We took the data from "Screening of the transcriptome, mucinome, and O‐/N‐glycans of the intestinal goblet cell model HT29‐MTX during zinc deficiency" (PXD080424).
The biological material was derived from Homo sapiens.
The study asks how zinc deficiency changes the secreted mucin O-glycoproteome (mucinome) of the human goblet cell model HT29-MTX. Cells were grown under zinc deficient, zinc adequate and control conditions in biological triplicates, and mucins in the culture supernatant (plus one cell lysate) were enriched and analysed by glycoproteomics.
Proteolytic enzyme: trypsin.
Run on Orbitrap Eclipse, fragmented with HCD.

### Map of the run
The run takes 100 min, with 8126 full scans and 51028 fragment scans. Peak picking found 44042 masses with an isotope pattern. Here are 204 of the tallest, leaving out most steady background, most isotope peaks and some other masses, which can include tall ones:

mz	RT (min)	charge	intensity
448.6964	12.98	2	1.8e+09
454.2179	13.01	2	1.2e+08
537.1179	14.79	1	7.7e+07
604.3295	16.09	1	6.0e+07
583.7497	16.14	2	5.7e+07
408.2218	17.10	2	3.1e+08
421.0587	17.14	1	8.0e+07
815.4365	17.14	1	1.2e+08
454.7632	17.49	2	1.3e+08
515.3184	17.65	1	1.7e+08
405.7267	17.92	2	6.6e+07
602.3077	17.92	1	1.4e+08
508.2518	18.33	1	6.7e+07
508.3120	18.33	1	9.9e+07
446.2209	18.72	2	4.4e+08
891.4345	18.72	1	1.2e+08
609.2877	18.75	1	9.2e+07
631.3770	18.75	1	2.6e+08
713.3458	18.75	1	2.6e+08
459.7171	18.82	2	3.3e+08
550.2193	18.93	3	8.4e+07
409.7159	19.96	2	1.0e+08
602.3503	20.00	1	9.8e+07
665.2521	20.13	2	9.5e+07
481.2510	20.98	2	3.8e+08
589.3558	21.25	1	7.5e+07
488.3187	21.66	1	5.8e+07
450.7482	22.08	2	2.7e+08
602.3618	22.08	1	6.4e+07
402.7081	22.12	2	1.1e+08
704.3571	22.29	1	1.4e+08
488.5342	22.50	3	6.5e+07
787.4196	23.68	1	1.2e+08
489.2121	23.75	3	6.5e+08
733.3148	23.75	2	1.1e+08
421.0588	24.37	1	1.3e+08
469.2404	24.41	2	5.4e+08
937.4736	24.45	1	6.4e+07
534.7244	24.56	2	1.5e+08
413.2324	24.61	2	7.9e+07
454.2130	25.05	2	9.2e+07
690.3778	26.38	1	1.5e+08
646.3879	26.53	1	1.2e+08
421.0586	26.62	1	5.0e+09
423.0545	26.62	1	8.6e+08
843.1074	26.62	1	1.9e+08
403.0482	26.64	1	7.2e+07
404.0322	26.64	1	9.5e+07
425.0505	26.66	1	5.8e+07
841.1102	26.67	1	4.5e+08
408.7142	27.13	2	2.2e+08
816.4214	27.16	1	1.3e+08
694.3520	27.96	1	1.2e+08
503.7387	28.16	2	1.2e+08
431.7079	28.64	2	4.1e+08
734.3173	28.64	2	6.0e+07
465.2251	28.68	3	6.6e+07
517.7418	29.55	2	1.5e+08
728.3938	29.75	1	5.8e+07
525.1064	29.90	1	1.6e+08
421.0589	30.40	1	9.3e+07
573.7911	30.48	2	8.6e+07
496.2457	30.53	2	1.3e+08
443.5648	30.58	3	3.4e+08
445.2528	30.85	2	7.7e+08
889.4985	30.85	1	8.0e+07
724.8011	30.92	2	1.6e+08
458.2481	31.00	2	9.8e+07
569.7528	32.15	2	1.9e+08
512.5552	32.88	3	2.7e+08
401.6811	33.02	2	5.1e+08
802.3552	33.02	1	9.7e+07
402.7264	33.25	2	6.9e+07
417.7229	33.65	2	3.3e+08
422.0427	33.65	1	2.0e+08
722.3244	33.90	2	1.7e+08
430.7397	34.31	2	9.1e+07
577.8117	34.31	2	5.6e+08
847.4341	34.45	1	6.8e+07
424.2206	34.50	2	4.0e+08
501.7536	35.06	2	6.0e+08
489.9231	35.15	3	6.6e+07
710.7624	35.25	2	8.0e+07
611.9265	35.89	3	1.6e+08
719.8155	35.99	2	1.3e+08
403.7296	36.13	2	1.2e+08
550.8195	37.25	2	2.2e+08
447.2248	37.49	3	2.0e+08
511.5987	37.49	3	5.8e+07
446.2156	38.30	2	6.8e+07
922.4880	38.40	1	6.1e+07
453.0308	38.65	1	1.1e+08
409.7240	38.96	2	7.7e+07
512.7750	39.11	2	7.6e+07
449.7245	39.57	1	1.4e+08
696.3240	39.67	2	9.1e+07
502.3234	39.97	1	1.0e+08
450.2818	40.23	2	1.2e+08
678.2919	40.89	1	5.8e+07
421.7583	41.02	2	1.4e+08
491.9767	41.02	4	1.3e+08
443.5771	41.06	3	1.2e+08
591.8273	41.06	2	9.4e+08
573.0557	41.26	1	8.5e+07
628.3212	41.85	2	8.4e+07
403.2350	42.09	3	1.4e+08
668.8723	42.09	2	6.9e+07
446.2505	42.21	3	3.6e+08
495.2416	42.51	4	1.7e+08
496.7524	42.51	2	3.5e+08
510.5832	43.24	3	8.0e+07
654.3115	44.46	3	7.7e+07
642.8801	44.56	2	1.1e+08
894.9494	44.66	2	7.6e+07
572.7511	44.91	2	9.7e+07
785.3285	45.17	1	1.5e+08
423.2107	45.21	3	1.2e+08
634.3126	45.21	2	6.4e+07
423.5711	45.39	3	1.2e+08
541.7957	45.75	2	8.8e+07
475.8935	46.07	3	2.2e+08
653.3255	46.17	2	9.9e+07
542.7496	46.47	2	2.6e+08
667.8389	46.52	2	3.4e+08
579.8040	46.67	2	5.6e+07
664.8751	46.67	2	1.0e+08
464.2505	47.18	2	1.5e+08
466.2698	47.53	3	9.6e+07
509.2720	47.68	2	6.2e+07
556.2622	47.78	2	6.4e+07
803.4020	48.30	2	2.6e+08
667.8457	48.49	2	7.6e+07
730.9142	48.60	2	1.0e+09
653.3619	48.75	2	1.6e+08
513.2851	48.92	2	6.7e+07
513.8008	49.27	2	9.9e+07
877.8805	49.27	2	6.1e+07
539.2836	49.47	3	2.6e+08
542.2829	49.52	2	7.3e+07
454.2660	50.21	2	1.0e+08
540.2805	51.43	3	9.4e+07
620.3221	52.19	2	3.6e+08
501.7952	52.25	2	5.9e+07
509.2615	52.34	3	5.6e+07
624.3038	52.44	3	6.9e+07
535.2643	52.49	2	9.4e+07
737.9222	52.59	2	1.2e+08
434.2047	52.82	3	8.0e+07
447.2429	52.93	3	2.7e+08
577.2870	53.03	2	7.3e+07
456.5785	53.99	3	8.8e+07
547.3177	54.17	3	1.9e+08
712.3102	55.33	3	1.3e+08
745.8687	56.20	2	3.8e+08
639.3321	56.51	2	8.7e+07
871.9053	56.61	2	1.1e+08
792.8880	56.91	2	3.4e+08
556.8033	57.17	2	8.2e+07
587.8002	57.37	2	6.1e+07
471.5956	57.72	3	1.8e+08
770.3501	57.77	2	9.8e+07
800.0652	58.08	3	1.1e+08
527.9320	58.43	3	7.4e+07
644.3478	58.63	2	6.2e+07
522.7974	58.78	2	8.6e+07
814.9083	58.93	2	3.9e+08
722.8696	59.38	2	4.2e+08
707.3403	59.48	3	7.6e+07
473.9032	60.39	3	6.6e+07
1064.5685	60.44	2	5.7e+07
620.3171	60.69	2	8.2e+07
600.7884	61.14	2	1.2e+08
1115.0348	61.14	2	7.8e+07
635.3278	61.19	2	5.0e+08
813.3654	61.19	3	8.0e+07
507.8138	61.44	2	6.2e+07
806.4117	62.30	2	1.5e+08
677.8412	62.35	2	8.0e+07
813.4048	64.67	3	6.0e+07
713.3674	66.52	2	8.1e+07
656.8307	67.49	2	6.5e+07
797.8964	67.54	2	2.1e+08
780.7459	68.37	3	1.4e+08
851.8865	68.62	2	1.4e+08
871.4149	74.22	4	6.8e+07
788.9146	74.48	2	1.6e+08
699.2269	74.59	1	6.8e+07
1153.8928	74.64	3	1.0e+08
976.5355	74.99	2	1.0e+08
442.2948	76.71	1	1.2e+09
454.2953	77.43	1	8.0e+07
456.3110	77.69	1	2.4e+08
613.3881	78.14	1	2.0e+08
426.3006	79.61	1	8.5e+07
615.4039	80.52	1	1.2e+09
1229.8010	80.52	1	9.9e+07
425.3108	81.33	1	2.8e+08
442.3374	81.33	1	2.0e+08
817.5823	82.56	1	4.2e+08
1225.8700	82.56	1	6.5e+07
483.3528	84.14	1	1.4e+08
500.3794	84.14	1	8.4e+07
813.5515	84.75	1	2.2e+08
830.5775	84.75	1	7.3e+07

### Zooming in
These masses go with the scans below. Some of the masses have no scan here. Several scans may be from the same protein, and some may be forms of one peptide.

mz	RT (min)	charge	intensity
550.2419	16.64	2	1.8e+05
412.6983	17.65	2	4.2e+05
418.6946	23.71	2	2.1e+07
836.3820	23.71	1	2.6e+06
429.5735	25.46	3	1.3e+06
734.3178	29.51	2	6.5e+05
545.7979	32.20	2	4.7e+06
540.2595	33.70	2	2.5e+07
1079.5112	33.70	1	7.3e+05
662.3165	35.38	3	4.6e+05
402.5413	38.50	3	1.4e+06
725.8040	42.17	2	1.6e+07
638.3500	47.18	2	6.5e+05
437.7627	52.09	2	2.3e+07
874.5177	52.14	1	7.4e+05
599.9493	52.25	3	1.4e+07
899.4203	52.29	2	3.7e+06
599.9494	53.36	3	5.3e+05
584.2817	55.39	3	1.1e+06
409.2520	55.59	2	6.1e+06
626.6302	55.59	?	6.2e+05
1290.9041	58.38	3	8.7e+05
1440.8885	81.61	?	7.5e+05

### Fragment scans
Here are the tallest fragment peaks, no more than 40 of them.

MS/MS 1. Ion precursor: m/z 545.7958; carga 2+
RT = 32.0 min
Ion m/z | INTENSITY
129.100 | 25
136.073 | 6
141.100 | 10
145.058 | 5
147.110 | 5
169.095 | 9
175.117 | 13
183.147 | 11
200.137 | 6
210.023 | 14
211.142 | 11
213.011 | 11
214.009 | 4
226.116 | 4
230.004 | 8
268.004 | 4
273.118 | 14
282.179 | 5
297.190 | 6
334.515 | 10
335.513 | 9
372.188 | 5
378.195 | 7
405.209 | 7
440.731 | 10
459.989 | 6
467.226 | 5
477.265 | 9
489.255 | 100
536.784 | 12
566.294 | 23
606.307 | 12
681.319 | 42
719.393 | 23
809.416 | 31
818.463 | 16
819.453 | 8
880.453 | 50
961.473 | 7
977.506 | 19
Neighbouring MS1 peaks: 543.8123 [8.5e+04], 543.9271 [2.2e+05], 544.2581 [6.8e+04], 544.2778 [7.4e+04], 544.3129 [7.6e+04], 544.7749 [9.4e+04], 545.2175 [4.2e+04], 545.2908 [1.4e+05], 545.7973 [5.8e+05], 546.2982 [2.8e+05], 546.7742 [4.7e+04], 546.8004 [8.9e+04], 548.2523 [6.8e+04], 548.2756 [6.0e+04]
Annotated peaks: 175.117: y1+; 467.226: y3+; 566.294: y4+; 681.319: y5+; 809.416: y6+; 405.209: y6++; 880.453: y7+; 440.731: y7++; 977.506: y8+; 489.255: y8++; 211.142: b2+; 282.179: b3+; 183.147: a2+; 297.190: PAK internal; 136.073: immonium Y
Sequence: LPAKDVYER (90%)

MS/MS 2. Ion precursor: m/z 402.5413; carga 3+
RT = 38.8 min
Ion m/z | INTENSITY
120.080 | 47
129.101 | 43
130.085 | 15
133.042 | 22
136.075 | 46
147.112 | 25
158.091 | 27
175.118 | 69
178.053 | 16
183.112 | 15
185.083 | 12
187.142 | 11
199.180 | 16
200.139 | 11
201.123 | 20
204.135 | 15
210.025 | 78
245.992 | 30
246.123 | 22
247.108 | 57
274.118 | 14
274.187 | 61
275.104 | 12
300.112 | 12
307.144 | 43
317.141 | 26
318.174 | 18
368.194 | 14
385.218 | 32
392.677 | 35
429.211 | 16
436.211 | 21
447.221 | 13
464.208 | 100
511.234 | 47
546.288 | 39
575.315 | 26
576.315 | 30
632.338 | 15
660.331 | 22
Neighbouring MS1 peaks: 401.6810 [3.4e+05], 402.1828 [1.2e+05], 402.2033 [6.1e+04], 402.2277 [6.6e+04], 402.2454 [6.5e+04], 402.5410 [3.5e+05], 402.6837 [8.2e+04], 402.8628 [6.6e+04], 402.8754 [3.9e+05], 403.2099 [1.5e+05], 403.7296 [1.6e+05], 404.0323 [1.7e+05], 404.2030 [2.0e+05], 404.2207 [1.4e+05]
Annotated peaks: 147.112: y1+; 204.135: y2+; 318.174: y3+; 447.221: y4+; 546.288: y5+; 317.141: b2+; 464.208: b3+; 660.331: b5+; 129.101: y1-H2O+; 130.085: y1-NH3+; 429.211: y4-H2O+; 300.112: b2-NH3+; 133.042: a1+; 436.211: a3+; 632.338: a5+; 120.080: immonium F
Sequence: C(cam)RFPVVENGK (99%)

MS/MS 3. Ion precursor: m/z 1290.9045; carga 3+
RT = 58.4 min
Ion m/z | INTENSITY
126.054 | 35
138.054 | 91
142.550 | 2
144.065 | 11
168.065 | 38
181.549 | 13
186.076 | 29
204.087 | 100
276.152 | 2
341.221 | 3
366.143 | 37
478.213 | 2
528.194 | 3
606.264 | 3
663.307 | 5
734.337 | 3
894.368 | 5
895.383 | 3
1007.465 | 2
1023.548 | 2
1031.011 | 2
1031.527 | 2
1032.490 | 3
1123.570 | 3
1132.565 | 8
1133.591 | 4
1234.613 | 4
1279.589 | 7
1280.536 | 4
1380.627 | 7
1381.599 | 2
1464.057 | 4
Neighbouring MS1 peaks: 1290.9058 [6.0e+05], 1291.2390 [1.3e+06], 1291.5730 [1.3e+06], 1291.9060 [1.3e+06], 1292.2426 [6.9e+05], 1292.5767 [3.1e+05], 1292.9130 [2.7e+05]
Annotated peaks: 276.152: y2+; 478.213: y4+; 606.264: y6+; 663.307: y7+; 734.337: y8+; 894.368: y9+; 1007.465: y10+; 1380.627: y14+; 341.221: b3+; 138.054: HexNAc fragment; 144.065: HexNAc fragment; 168.065: HexNAc-2H2O; 186.076: HexNAc-H2O; 204.087: HexNAc; 366.143: HexHexNAc; 528.194: Hex2HexNAc; 1031.011: Y0++; 1132.565: Y1++
Sequence: QLVLNLTGNTLC(cam)AGGASDEK carrying about 1810 Da of N-glycan of unsettled composition (90%)

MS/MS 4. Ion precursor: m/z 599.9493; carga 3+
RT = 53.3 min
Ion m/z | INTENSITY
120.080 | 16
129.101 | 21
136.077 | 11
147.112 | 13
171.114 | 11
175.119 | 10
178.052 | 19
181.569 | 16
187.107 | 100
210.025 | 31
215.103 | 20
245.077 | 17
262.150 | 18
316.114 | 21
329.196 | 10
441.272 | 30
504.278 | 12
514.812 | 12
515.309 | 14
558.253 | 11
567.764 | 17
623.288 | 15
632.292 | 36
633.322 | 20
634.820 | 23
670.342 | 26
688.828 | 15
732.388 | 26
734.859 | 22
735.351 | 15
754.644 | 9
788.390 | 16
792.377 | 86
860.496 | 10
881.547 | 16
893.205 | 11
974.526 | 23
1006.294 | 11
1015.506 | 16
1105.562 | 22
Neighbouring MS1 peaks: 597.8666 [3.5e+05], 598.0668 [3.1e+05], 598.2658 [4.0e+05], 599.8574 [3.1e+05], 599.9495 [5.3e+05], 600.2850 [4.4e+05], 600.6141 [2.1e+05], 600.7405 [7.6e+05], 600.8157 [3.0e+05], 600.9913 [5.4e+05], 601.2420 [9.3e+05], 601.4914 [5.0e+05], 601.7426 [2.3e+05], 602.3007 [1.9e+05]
Annotated peaks: 175.119: y1+; 262.150: y2+; 504.278: y4+; 633.322: y5+; 732.388: y6+; 860.496: y7+; 974.526: y8+; 1105.562: y9+; 634.820: y10++; 670.342: y11++; 734.859: y12++; 792.377: y13++; 215.103: b2+; 187.107: a2+; 245.077: DE internal; 316.114: DEA internal; 136.077: immonium Y
Sequence: DVDEAYMNKVELESR (99%)

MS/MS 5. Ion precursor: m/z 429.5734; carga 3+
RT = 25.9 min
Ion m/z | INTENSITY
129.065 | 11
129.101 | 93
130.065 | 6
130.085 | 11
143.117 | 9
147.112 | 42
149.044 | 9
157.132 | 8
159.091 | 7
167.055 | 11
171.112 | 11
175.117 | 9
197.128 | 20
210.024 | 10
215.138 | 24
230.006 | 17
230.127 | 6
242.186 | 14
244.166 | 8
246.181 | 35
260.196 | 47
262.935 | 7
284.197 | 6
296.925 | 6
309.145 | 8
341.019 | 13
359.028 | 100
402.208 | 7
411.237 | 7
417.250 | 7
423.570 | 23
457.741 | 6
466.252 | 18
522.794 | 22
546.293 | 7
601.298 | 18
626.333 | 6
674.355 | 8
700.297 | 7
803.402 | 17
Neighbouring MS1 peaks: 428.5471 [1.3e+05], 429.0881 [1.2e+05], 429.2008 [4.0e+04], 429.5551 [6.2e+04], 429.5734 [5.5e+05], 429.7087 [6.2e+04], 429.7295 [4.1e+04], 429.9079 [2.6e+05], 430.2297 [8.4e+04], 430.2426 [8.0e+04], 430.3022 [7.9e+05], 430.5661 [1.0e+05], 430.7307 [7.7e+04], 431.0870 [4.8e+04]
Annotated peaks: 147.112: y1+; 417.250: y3+; 546.293: y4+; 674.355: y5+; 803.402: y6+; 402.208: y6++; 466.252: y7++; 522.794: y8++; 129.101: y1-H2O+; 130.085: y1-NH3+; 457.741: y7-NH3++; 215.138: a2+; 423.570: p-H2O+++
Sequence: EILKEQENRK (99%)

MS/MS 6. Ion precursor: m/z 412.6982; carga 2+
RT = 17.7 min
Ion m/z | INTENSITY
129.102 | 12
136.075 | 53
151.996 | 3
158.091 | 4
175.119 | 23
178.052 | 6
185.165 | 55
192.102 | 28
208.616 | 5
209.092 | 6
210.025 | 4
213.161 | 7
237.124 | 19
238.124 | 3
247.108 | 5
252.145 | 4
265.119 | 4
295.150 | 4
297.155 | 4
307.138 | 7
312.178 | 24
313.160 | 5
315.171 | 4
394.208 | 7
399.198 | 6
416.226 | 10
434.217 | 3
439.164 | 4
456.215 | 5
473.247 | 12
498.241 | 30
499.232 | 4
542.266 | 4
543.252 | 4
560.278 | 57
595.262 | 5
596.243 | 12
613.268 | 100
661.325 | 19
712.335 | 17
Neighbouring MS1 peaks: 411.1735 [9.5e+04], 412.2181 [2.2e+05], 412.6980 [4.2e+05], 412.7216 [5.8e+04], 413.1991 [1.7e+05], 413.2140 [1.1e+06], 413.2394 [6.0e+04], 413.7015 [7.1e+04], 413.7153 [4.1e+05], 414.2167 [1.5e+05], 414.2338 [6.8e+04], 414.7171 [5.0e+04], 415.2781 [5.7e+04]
Annotated peaks: 175.119: y1+; 416.226: y4+; 208.616: y4++; 473.247: y5+; 237.124: y5++; 560.278: y6+; 661.325: y7+; 265.119: b2+; 158.091: y1-NH3+; 399.198: y4-NH3+; 456.215: y5-NH3+; 542.266: y6-H2O+; 543.252: y6-NH3+; 247.108: b2-H2O+; 136.075: immonium Y
Sequence: YTSGPGSR (99%)

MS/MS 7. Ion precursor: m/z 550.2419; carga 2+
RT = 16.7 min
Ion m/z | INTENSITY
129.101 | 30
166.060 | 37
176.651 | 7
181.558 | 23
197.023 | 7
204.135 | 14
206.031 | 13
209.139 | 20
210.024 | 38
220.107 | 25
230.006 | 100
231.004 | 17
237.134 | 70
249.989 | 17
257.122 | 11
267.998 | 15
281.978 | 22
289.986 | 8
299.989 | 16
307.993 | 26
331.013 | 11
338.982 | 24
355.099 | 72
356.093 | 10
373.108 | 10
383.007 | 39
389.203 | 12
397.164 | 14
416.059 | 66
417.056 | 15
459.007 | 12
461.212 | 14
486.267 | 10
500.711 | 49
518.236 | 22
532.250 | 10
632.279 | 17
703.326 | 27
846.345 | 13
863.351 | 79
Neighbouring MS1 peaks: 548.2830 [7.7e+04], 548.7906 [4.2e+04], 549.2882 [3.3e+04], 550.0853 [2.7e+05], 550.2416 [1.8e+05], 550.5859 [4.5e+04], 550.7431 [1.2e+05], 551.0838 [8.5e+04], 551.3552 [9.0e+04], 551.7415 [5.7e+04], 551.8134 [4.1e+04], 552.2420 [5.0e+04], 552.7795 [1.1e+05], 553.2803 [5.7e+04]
Annotated peaks: 204.135: y2+; 461.212: y4+; 518.236: y5+; 632.279: y6+; 703.326: y7+; 863.351: y8+; 500.711: y9++; 237.134: b2+; 397.164: b3+; 129.101: y1-H2O+; 209.139: a2+
Sequence: VHC(cam)ANGPC(cam)GK (99%)

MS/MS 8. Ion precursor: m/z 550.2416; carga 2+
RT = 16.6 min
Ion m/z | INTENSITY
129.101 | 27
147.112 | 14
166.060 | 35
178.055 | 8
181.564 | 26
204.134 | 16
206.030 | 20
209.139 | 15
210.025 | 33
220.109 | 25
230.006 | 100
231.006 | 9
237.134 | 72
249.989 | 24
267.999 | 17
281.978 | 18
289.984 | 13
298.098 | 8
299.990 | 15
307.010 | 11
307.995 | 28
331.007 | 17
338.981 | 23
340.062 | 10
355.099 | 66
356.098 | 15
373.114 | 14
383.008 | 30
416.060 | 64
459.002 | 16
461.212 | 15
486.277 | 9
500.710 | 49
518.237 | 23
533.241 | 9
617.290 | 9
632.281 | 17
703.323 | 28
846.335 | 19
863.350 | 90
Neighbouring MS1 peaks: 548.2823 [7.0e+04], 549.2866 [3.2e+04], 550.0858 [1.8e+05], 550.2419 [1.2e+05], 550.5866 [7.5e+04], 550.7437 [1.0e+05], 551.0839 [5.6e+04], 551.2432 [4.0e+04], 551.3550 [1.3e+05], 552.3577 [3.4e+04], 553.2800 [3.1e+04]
The same precursor as scan 7 and at about the same time. Shared peaks include scan 7's b2+, y2+, y4+, y5+, y6+, y7+, y8+ and y9++.
Annotated peaks: 147.112: y1+; 204.134: y2+; 461.212: y4+; 518.237: y5+; 632.281: y6+; 703.323: y7+; 863.350: y8+; 500.710: y9++; 237.134: b2+; 129.101: y1-H2O+; 846.335: y8-NH3+; 209.139: a2+
Sequence: VHC(cam)ANGPC(cam)GK (99%)

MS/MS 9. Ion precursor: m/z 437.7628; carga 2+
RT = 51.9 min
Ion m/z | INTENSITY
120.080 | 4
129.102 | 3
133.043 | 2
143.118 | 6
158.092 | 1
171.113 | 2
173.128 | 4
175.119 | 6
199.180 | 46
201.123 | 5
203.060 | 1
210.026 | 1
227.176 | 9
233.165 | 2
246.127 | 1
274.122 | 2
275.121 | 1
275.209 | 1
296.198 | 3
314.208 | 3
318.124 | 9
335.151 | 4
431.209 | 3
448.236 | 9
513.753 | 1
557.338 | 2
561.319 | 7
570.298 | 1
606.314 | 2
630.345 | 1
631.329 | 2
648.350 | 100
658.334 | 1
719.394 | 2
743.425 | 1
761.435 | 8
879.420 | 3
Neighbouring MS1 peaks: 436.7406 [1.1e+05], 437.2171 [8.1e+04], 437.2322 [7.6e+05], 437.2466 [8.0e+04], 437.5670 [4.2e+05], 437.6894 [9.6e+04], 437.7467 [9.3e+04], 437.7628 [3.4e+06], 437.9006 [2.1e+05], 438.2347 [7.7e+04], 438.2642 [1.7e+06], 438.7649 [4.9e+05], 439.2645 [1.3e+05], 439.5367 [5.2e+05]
Annotated peaks: 175.119: y1+; 335.151: y2+; 448.236: y3+; 561.319: y4+; 648.350: y5+; 761.435: y6+; 227.176: b2+; 314.208: b3+; 158.092: y1-NH3+; 318.124: y2-NH3+; 431.209: y3-NH3+; 630.345: y5-H2O+; 631.329: y5-NH3+; 743.425: y6-H2O+; 296.198: b3-H2O+; 199.180: a2+; 173.128: IS-CO internal; 201.123: IS internal; 246.127: IC(cam)-CO internal; 274.122: IC(cam) internal; 133.043: immonium C(cam)
Sequence: LISLIC(cam)R (99%)

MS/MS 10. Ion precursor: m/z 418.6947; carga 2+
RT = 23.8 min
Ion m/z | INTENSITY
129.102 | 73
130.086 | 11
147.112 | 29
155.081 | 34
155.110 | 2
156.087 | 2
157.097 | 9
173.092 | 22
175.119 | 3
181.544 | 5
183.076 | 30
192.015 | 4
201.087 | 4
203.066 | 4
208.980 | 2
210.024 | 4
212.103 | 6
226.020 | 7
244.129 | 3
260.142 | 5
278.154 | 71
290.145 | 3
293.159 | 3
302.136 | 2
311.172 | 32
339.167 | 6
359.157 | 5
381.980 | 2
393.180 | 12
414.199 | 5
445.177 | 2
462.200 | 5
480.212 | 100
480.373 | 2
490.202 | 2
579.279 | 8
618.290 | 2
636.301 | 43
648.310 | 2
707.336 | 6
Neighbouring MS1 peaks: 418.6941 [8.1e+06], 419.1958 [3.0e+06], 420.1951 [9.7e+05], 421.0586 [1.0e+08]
Annotated peaks: 147.112: y1+; 278.154: y2+; 393.180: y3+; 480.212: y4+; 579.279: y5+; 290.145: y5++; 636.301: y6+; 707.336: y7+; 201.087: b2+; 129.102: y1-H2O+; 130.086: y1-NH3+; 260.142: y2-H2O+; 462.200: y4-H2O+; 618.290: y6-H2O+; 183.076: b2-H2O+; 339.167: b4-H2O+; 173.092: a2+; 157.097: GV internal; 203.066: SD internal; 244.129: GVS internal; 302.136: VSD internal; 359.157: GVSD internal
Sequence: EAGVSDMK (99%)

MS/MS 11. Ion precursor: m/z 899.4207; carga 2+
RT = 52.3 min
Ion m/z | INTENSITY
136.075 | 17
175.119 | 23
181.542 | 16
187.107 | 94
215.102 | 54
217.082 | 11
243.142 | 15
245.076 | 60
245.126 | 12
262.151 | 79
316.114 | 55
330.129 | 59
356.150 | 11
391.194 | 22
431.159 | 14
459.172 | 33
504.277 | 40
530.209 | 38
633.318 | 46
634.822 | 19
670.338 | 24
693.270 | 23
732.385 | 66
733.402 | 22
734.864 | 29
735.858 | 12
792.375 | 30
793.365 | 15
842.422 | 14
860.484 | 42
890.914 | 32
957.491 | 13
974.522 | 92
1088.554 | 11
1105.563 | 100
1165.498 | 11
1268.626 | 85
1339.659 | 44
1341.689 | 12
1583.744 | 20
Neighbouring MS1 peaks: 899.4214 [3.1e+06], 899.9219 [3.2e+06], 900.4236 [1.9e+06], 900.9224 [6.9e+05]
Same neutral mass as scan 4, in a different charge state. Shared peaks include that scan's y6+, y7+, y8+, y9+, y10++, y11++, y12++ and y13++.
Annotated peaks: 175.119: y1+; 262.151: y2+; 391.194: y3+; 504.277: y4+; 633.318: y5+; 732.385: y6+; 860.484: y7+; 974.522: y8+; 1105.563: y9+; 1268.626: y10+; 634.822: y10++; 1339.659: y11+; 670.338: y11++; 734.864: y12++; 1583.744: y13+; 792.375: y13++; 215.102: b2+; 330.129: b3+; 459.172: b4+; 530.209: b5+; 693.270: b6+; 245.126: y2-NH3+; 957.491: y8-NH3+; 1088.554: y9-NH3+; 187.107: a2+; 890.914: p-NH3++; 217.082: ES internal; 245.076: DE internal; 316.114: DEA internal; 136.075: immonium Y
Sequence: DVDEAYMNKVELESR (99%)

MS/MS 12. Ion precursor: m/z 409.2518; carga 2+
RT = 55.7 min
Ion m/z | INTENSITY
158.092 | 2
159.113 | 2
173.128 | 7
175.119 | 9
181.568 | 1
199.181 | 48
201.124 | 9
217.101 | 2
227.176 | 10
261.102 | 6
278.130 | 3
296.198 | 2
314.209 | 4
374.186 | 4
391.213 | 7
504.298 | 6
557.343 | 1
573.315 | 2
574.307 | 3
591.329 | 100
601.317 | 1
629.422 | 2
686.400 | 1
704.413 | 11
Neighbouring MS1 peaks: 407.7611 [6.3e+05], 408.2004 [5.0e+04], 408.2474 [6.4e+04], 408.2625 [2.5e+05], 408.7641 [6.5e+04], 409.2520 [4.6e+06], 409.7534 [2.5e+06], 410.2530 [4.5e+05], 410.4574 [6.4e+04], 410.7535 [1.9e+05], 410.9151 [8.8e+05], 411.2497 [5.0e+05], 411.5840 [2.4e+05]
Against scan 9, the neutral mass is about 57.02 Da lighter. Recurring here: that scan's b2+, b3+ and y1+. Moved by the same mass: that scan's y2+ to 278.130, y3+ to 391.213, y4+ to 504.298, y5+ to 591.329, y6+ to 704.413.
Annotated peaks: 175.119: y1+; 278.130: y2+; 391.213: y3+; 504.298: y4+; 591.329: y5+; 704.413: y6+; 227.176: b2+; 314.209: b3+; 158.092: y1-NH3+; 261.102: y2-NH3+; 374.186: y3-NH3+; 573.315: y5-H2O+; 574.307: y5-NH3+; 686.400: y6-H2O+; 296.198: b3-H2O+; 199.181: a2+; 173.128: IS-CO internal; 201.124: IS internal; 217.101: IC internal
Sequence: LISLICR (99%)

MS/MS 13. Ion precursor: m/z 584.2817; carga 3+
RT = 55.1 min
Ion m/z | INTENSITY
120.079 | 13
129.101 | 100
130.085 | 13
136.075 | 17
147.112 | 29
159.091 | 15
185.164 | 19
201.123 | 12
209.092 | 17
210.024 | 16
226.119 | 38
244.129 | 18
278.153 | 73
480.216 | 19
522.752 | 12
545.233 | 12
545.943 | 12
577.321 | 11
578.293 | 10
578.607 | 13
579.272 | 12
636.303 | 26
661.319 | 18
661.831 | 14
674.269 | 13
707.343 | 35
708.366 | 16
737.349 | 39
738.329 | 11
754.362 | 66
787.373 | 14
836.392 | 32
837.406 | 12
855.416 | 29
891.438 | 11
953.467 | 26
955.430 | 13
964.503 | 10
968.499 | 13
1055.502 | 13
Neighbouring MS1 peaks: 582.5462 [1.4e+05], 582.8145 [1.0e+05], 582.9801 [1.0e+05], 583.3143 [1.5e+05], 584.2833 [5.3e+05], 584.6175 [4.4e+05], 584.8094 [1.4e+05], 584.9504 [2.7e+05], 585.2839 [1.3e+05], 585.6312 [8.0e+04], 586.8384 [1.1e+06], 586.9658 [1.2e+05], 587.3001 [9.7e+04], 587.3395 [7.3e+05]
Compared with scan 10, this peptide measures about 914.45 Da heavier. Recurring here: that scan's y1+, y2+, y4+, y5+, y6+ and y7+.
Annotated peaks: 147.112: y1+; 278.153: y2+; 480.216: y4+; 579.272: y5+; 636.303: y6+; 707.343: y7+; 836.392: y8+; 661.319: y12++; 754.362: y13++; 545.943: y14+++; 244.129: b2+; 545.233: b4+; 674.269: b5+; 787.373: b6+; 522.752: b8++; 737.349: b13++; 129.101: y1-H2O+; 130.085: y1-NH3+; 226.119: b2-H2O+; 578.607: p-NH3+++; 159.091: immonium W
Sequence: DKWDELKEAGVSDMK (99%)

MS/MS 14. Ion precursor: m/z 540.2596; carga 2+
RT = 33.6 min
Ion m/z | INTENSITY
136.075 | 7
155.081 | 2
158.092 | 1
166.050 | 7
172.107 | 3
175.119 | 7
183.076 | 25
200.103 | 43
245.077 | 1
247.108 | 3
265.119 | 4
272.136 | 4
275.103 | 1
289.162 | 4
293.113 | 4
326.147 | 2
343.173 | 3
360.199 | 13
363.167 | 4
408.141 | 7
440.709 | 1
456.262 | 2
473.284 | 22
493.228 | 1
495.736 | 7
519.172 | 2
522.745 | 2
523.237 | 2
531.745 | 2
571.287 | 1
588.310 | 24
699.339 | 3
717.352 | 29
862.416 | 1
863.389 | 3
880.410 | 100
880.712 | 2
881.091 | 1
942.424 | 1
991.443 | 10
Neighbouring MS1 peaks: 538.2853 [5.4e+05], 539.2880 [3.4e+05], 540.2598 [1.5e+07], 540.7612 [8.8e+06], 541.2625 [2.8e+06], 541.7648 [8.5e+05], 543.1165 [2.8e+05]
Annotated peaks: 175.119: y1+; 289.162: y2+; 360.199: y3+; 473.284: y4+; 588.310: y5+; 717.352: y6+; 880.410: y7+; 440.709: y7++; 200.103: b2+; 363.167: b3+; 158.092: y1-NH3+; 272.136: y2-NH3+; 343.173: y3-NH3+; 571.287: y5-NH3+; 699.339: y6-H2O+; 863.389: y7-NH3+; 991.443: y8-NH3+; 495.736: y8-H2O++; 183.076: b2-NH3+; 172.107: a2+; 531.745: p-NH3++; 245.077: ED internal; 265.119: YE-CO internal; 275.103: YE-H2O internal; 293.113: YE internal; 408.141: YED internal; 136.075: immonium Y
Sequence: AQYEDIANR (99%)

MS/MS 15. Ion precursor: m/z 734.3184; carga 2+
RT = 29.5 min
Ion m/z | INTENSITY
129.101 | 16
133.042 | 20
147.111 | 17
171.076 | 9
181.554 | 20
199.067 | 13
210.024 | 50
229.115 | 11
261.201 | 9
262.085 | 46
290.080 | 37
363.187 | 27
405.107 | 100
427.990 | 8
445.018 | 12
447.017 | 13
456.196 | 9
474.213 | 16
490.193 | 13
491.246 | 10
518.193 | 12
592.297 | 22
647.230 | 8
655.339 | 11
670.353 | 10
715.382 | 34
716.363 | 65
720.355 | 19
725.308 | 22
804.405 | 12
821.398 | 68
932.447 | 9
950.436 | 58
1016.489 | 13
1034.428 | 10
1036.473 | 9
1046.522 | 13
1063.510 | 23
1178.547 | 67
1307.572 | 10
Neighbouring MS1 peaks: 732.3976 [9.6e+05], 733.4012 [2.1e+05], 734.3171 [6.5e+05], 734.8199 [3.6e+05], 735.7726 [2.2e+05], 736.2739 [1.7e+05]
Annotated peaks: 147.111: y1+; 363.187: y3+; 491.246: y4+; 592.297: y5+; 720.355: y6+; 821.398: y7+; 950.436: y8+; 1063.510: y9+; 1178.547: y10+; 1307.572: y11+; 290.080: b2+; 405.107: b3+; 518.193: b4+; 647.230: b5+; 129.101: y1-H2O+; 474.213: y4-NH3+; 932.447: y8-H2O+; 133.042: a1+; 262.085: a2+; 490.193: a4+; 725.308: p-H2O++
Sequence: C(cam)EDLETQTQSEK (99%)

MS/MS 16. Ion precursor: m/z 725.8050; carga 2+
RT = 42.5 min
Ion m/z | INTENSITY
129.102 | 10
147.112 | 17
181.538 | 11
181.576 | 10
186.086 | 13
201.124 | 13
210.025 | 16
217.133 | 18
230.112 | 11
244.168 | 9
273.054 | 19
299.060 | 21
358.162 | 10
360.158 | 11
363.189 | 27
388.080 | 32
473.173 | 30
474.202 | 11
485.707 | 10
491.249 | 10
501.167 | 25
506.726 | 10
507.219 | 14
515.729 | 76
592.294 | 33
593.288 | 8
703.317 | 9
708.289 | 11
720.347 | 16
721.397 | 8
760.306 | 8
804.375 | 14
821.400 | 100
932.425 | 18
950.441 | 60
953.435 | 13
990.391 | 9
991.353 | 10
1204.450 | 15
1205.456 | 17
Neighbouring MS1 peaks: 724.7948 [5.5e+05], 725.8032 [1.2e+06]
Relative to scan 15, this peptide measures about 17.03 Da lighter. Shared peaks include that scan's y1+, y3+, y4+, y5+, y6+, y7+ and y8+. Moved by the same mass: that scan's b2+ to 273.054, b3+ to 388.080, b4+ to 501.167.
Annotated peaks: 147.112: y1+; 363.189: y3+; 491.249: y4+; 592.294: y5+; 720.347: y6+; 821.400: y7+; 950.441: y8+; 273.054: b2+; 388.080: b3+; 501.167: b4+; 129.102: y1-H2O+; 703.317: y6-NH3+; 804.375: y7-NH3+; 932.425: y8-H2O+; 473.173: a4+; 230.112: TQ internal; 358.162: EDL internal
Sequence: C(pyrocam)EDLETQTQSEK (75%)

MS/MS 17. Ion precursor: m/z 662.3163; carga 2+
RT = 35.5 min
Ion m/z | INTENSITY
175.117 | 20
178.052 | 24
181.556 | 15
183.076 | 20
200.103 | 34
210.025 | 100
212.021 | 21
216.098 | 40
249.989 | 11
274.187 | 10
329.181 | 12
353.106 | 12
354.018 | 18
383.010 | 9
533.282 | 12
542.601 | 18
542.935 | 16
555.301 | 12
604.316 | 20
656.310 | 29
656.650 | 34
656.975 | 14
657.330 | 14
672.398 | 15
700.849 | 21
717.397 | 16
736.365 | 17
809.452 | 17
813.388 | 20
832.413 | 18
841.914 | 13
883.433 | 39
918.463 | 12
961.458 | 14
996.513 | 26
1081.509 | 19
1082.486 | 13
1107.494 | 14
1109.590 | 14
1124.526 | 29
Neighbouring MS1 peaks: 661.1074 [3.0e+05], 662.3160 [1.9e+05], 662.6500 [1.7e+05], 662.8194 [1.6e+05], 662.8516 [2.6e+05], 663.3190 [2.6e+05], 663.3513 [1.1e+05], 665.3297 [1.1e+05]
Against scan 14, the neutral mass is about 244.11 Da heavier. Recurring here: scan 14's b2+ and y1+. Shifted by that mass: scan 14's y2+ to 533.282 (y4+ here), y3+ to 604.316 (y5+ here), y4+ to 717.397 (y6+ here), y5+ to 832.413 (y7+ here), y6+ to 961.458 (y8+ here).
Annotated peaks: 175.117: y1+; 533.282: y4+; 604.316: y5+; 717.397: y6+; 832.413: y7+; 961.458: y8+; 1124.526: y9+; 200.103: b2+; 1107.494: y9-NH3+; 183.076: b2-NH3+
Sequence: AQYEDIANR(cit)SR (98%)

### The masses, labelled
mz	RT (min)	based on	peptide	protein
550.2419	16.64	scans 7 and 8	VHC(cam)ANGPC(cam)GK	SLC39A4
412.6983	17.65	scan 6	YTSGPGSR	KRT8 (or a close relative)
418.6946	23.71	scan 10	EAGVSDMK	PODXL
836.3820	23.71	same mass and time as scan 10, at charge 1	EAGVSDMK	PODXL
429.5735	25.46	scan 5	EILKEQENRK	PARK7
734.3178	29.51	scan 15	C(cam)EDLETQTQSEK	PODXL
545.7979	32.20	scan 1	LPAKDVYER	PODXL
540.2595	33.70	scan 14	AQYEDIANR	KRT8 (or a close relative)
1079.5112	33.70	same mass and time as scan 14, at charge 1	AQYEDIANR	KRT8 (or a close relative)
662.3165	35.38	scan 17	AQYEDIANR(cit)SR	KRT8 (or a close relative)
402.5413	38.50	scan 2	C(cam)RFPVVENGK	CD46
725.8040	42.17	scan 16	C(pyrocam)EDLETQTQSEK (uncertain)	PODXL, if the peptide is right
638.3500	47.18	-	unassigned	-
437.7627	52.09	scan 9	LISLIC(cam)R	PODXL
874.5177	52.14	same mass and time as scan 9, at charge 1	LISLIC(cam)R	PODXL
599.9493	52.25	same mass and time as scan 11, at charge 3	DVDEAYMNKVELESR	KRT8 (or a close relative)
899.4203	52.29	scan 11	DVDEAYMNKVELESR	KRT8 (or a close relative)
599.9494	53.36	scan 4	DVDEAYMNKVELESR	KRT8 (or a close relative)
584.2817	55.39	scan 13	DKWDELKEAGVSDMK	PODXL
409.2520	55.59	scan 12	LISLICR	PODXL
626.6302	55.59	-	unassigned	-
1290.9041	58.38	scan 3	QLVLNLTGNTLC(cam)AGGASDEK with an N-glycan of about 1810 Da, composition not settled	PODXL
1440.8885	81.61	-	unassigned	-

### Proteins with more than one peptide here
- Scans 1, 3, 9, 10, 12, 13 and 15: 6 peptides of Podocalyxin (PODXL, O00592). These scans cover residues 344-382, 419-427 and 430-444 of its 558 residues. Scan 16 may belong here too.
- Scans 4, 6, 11, 14 and 17: 4 peptides of Keratin, type II cytoskeletal 8 (KRT8, P05787). These scans cover residues 25-32, 199-213 and 265-275 of its 483 residues. 2 of the peptides could also come from a close relative.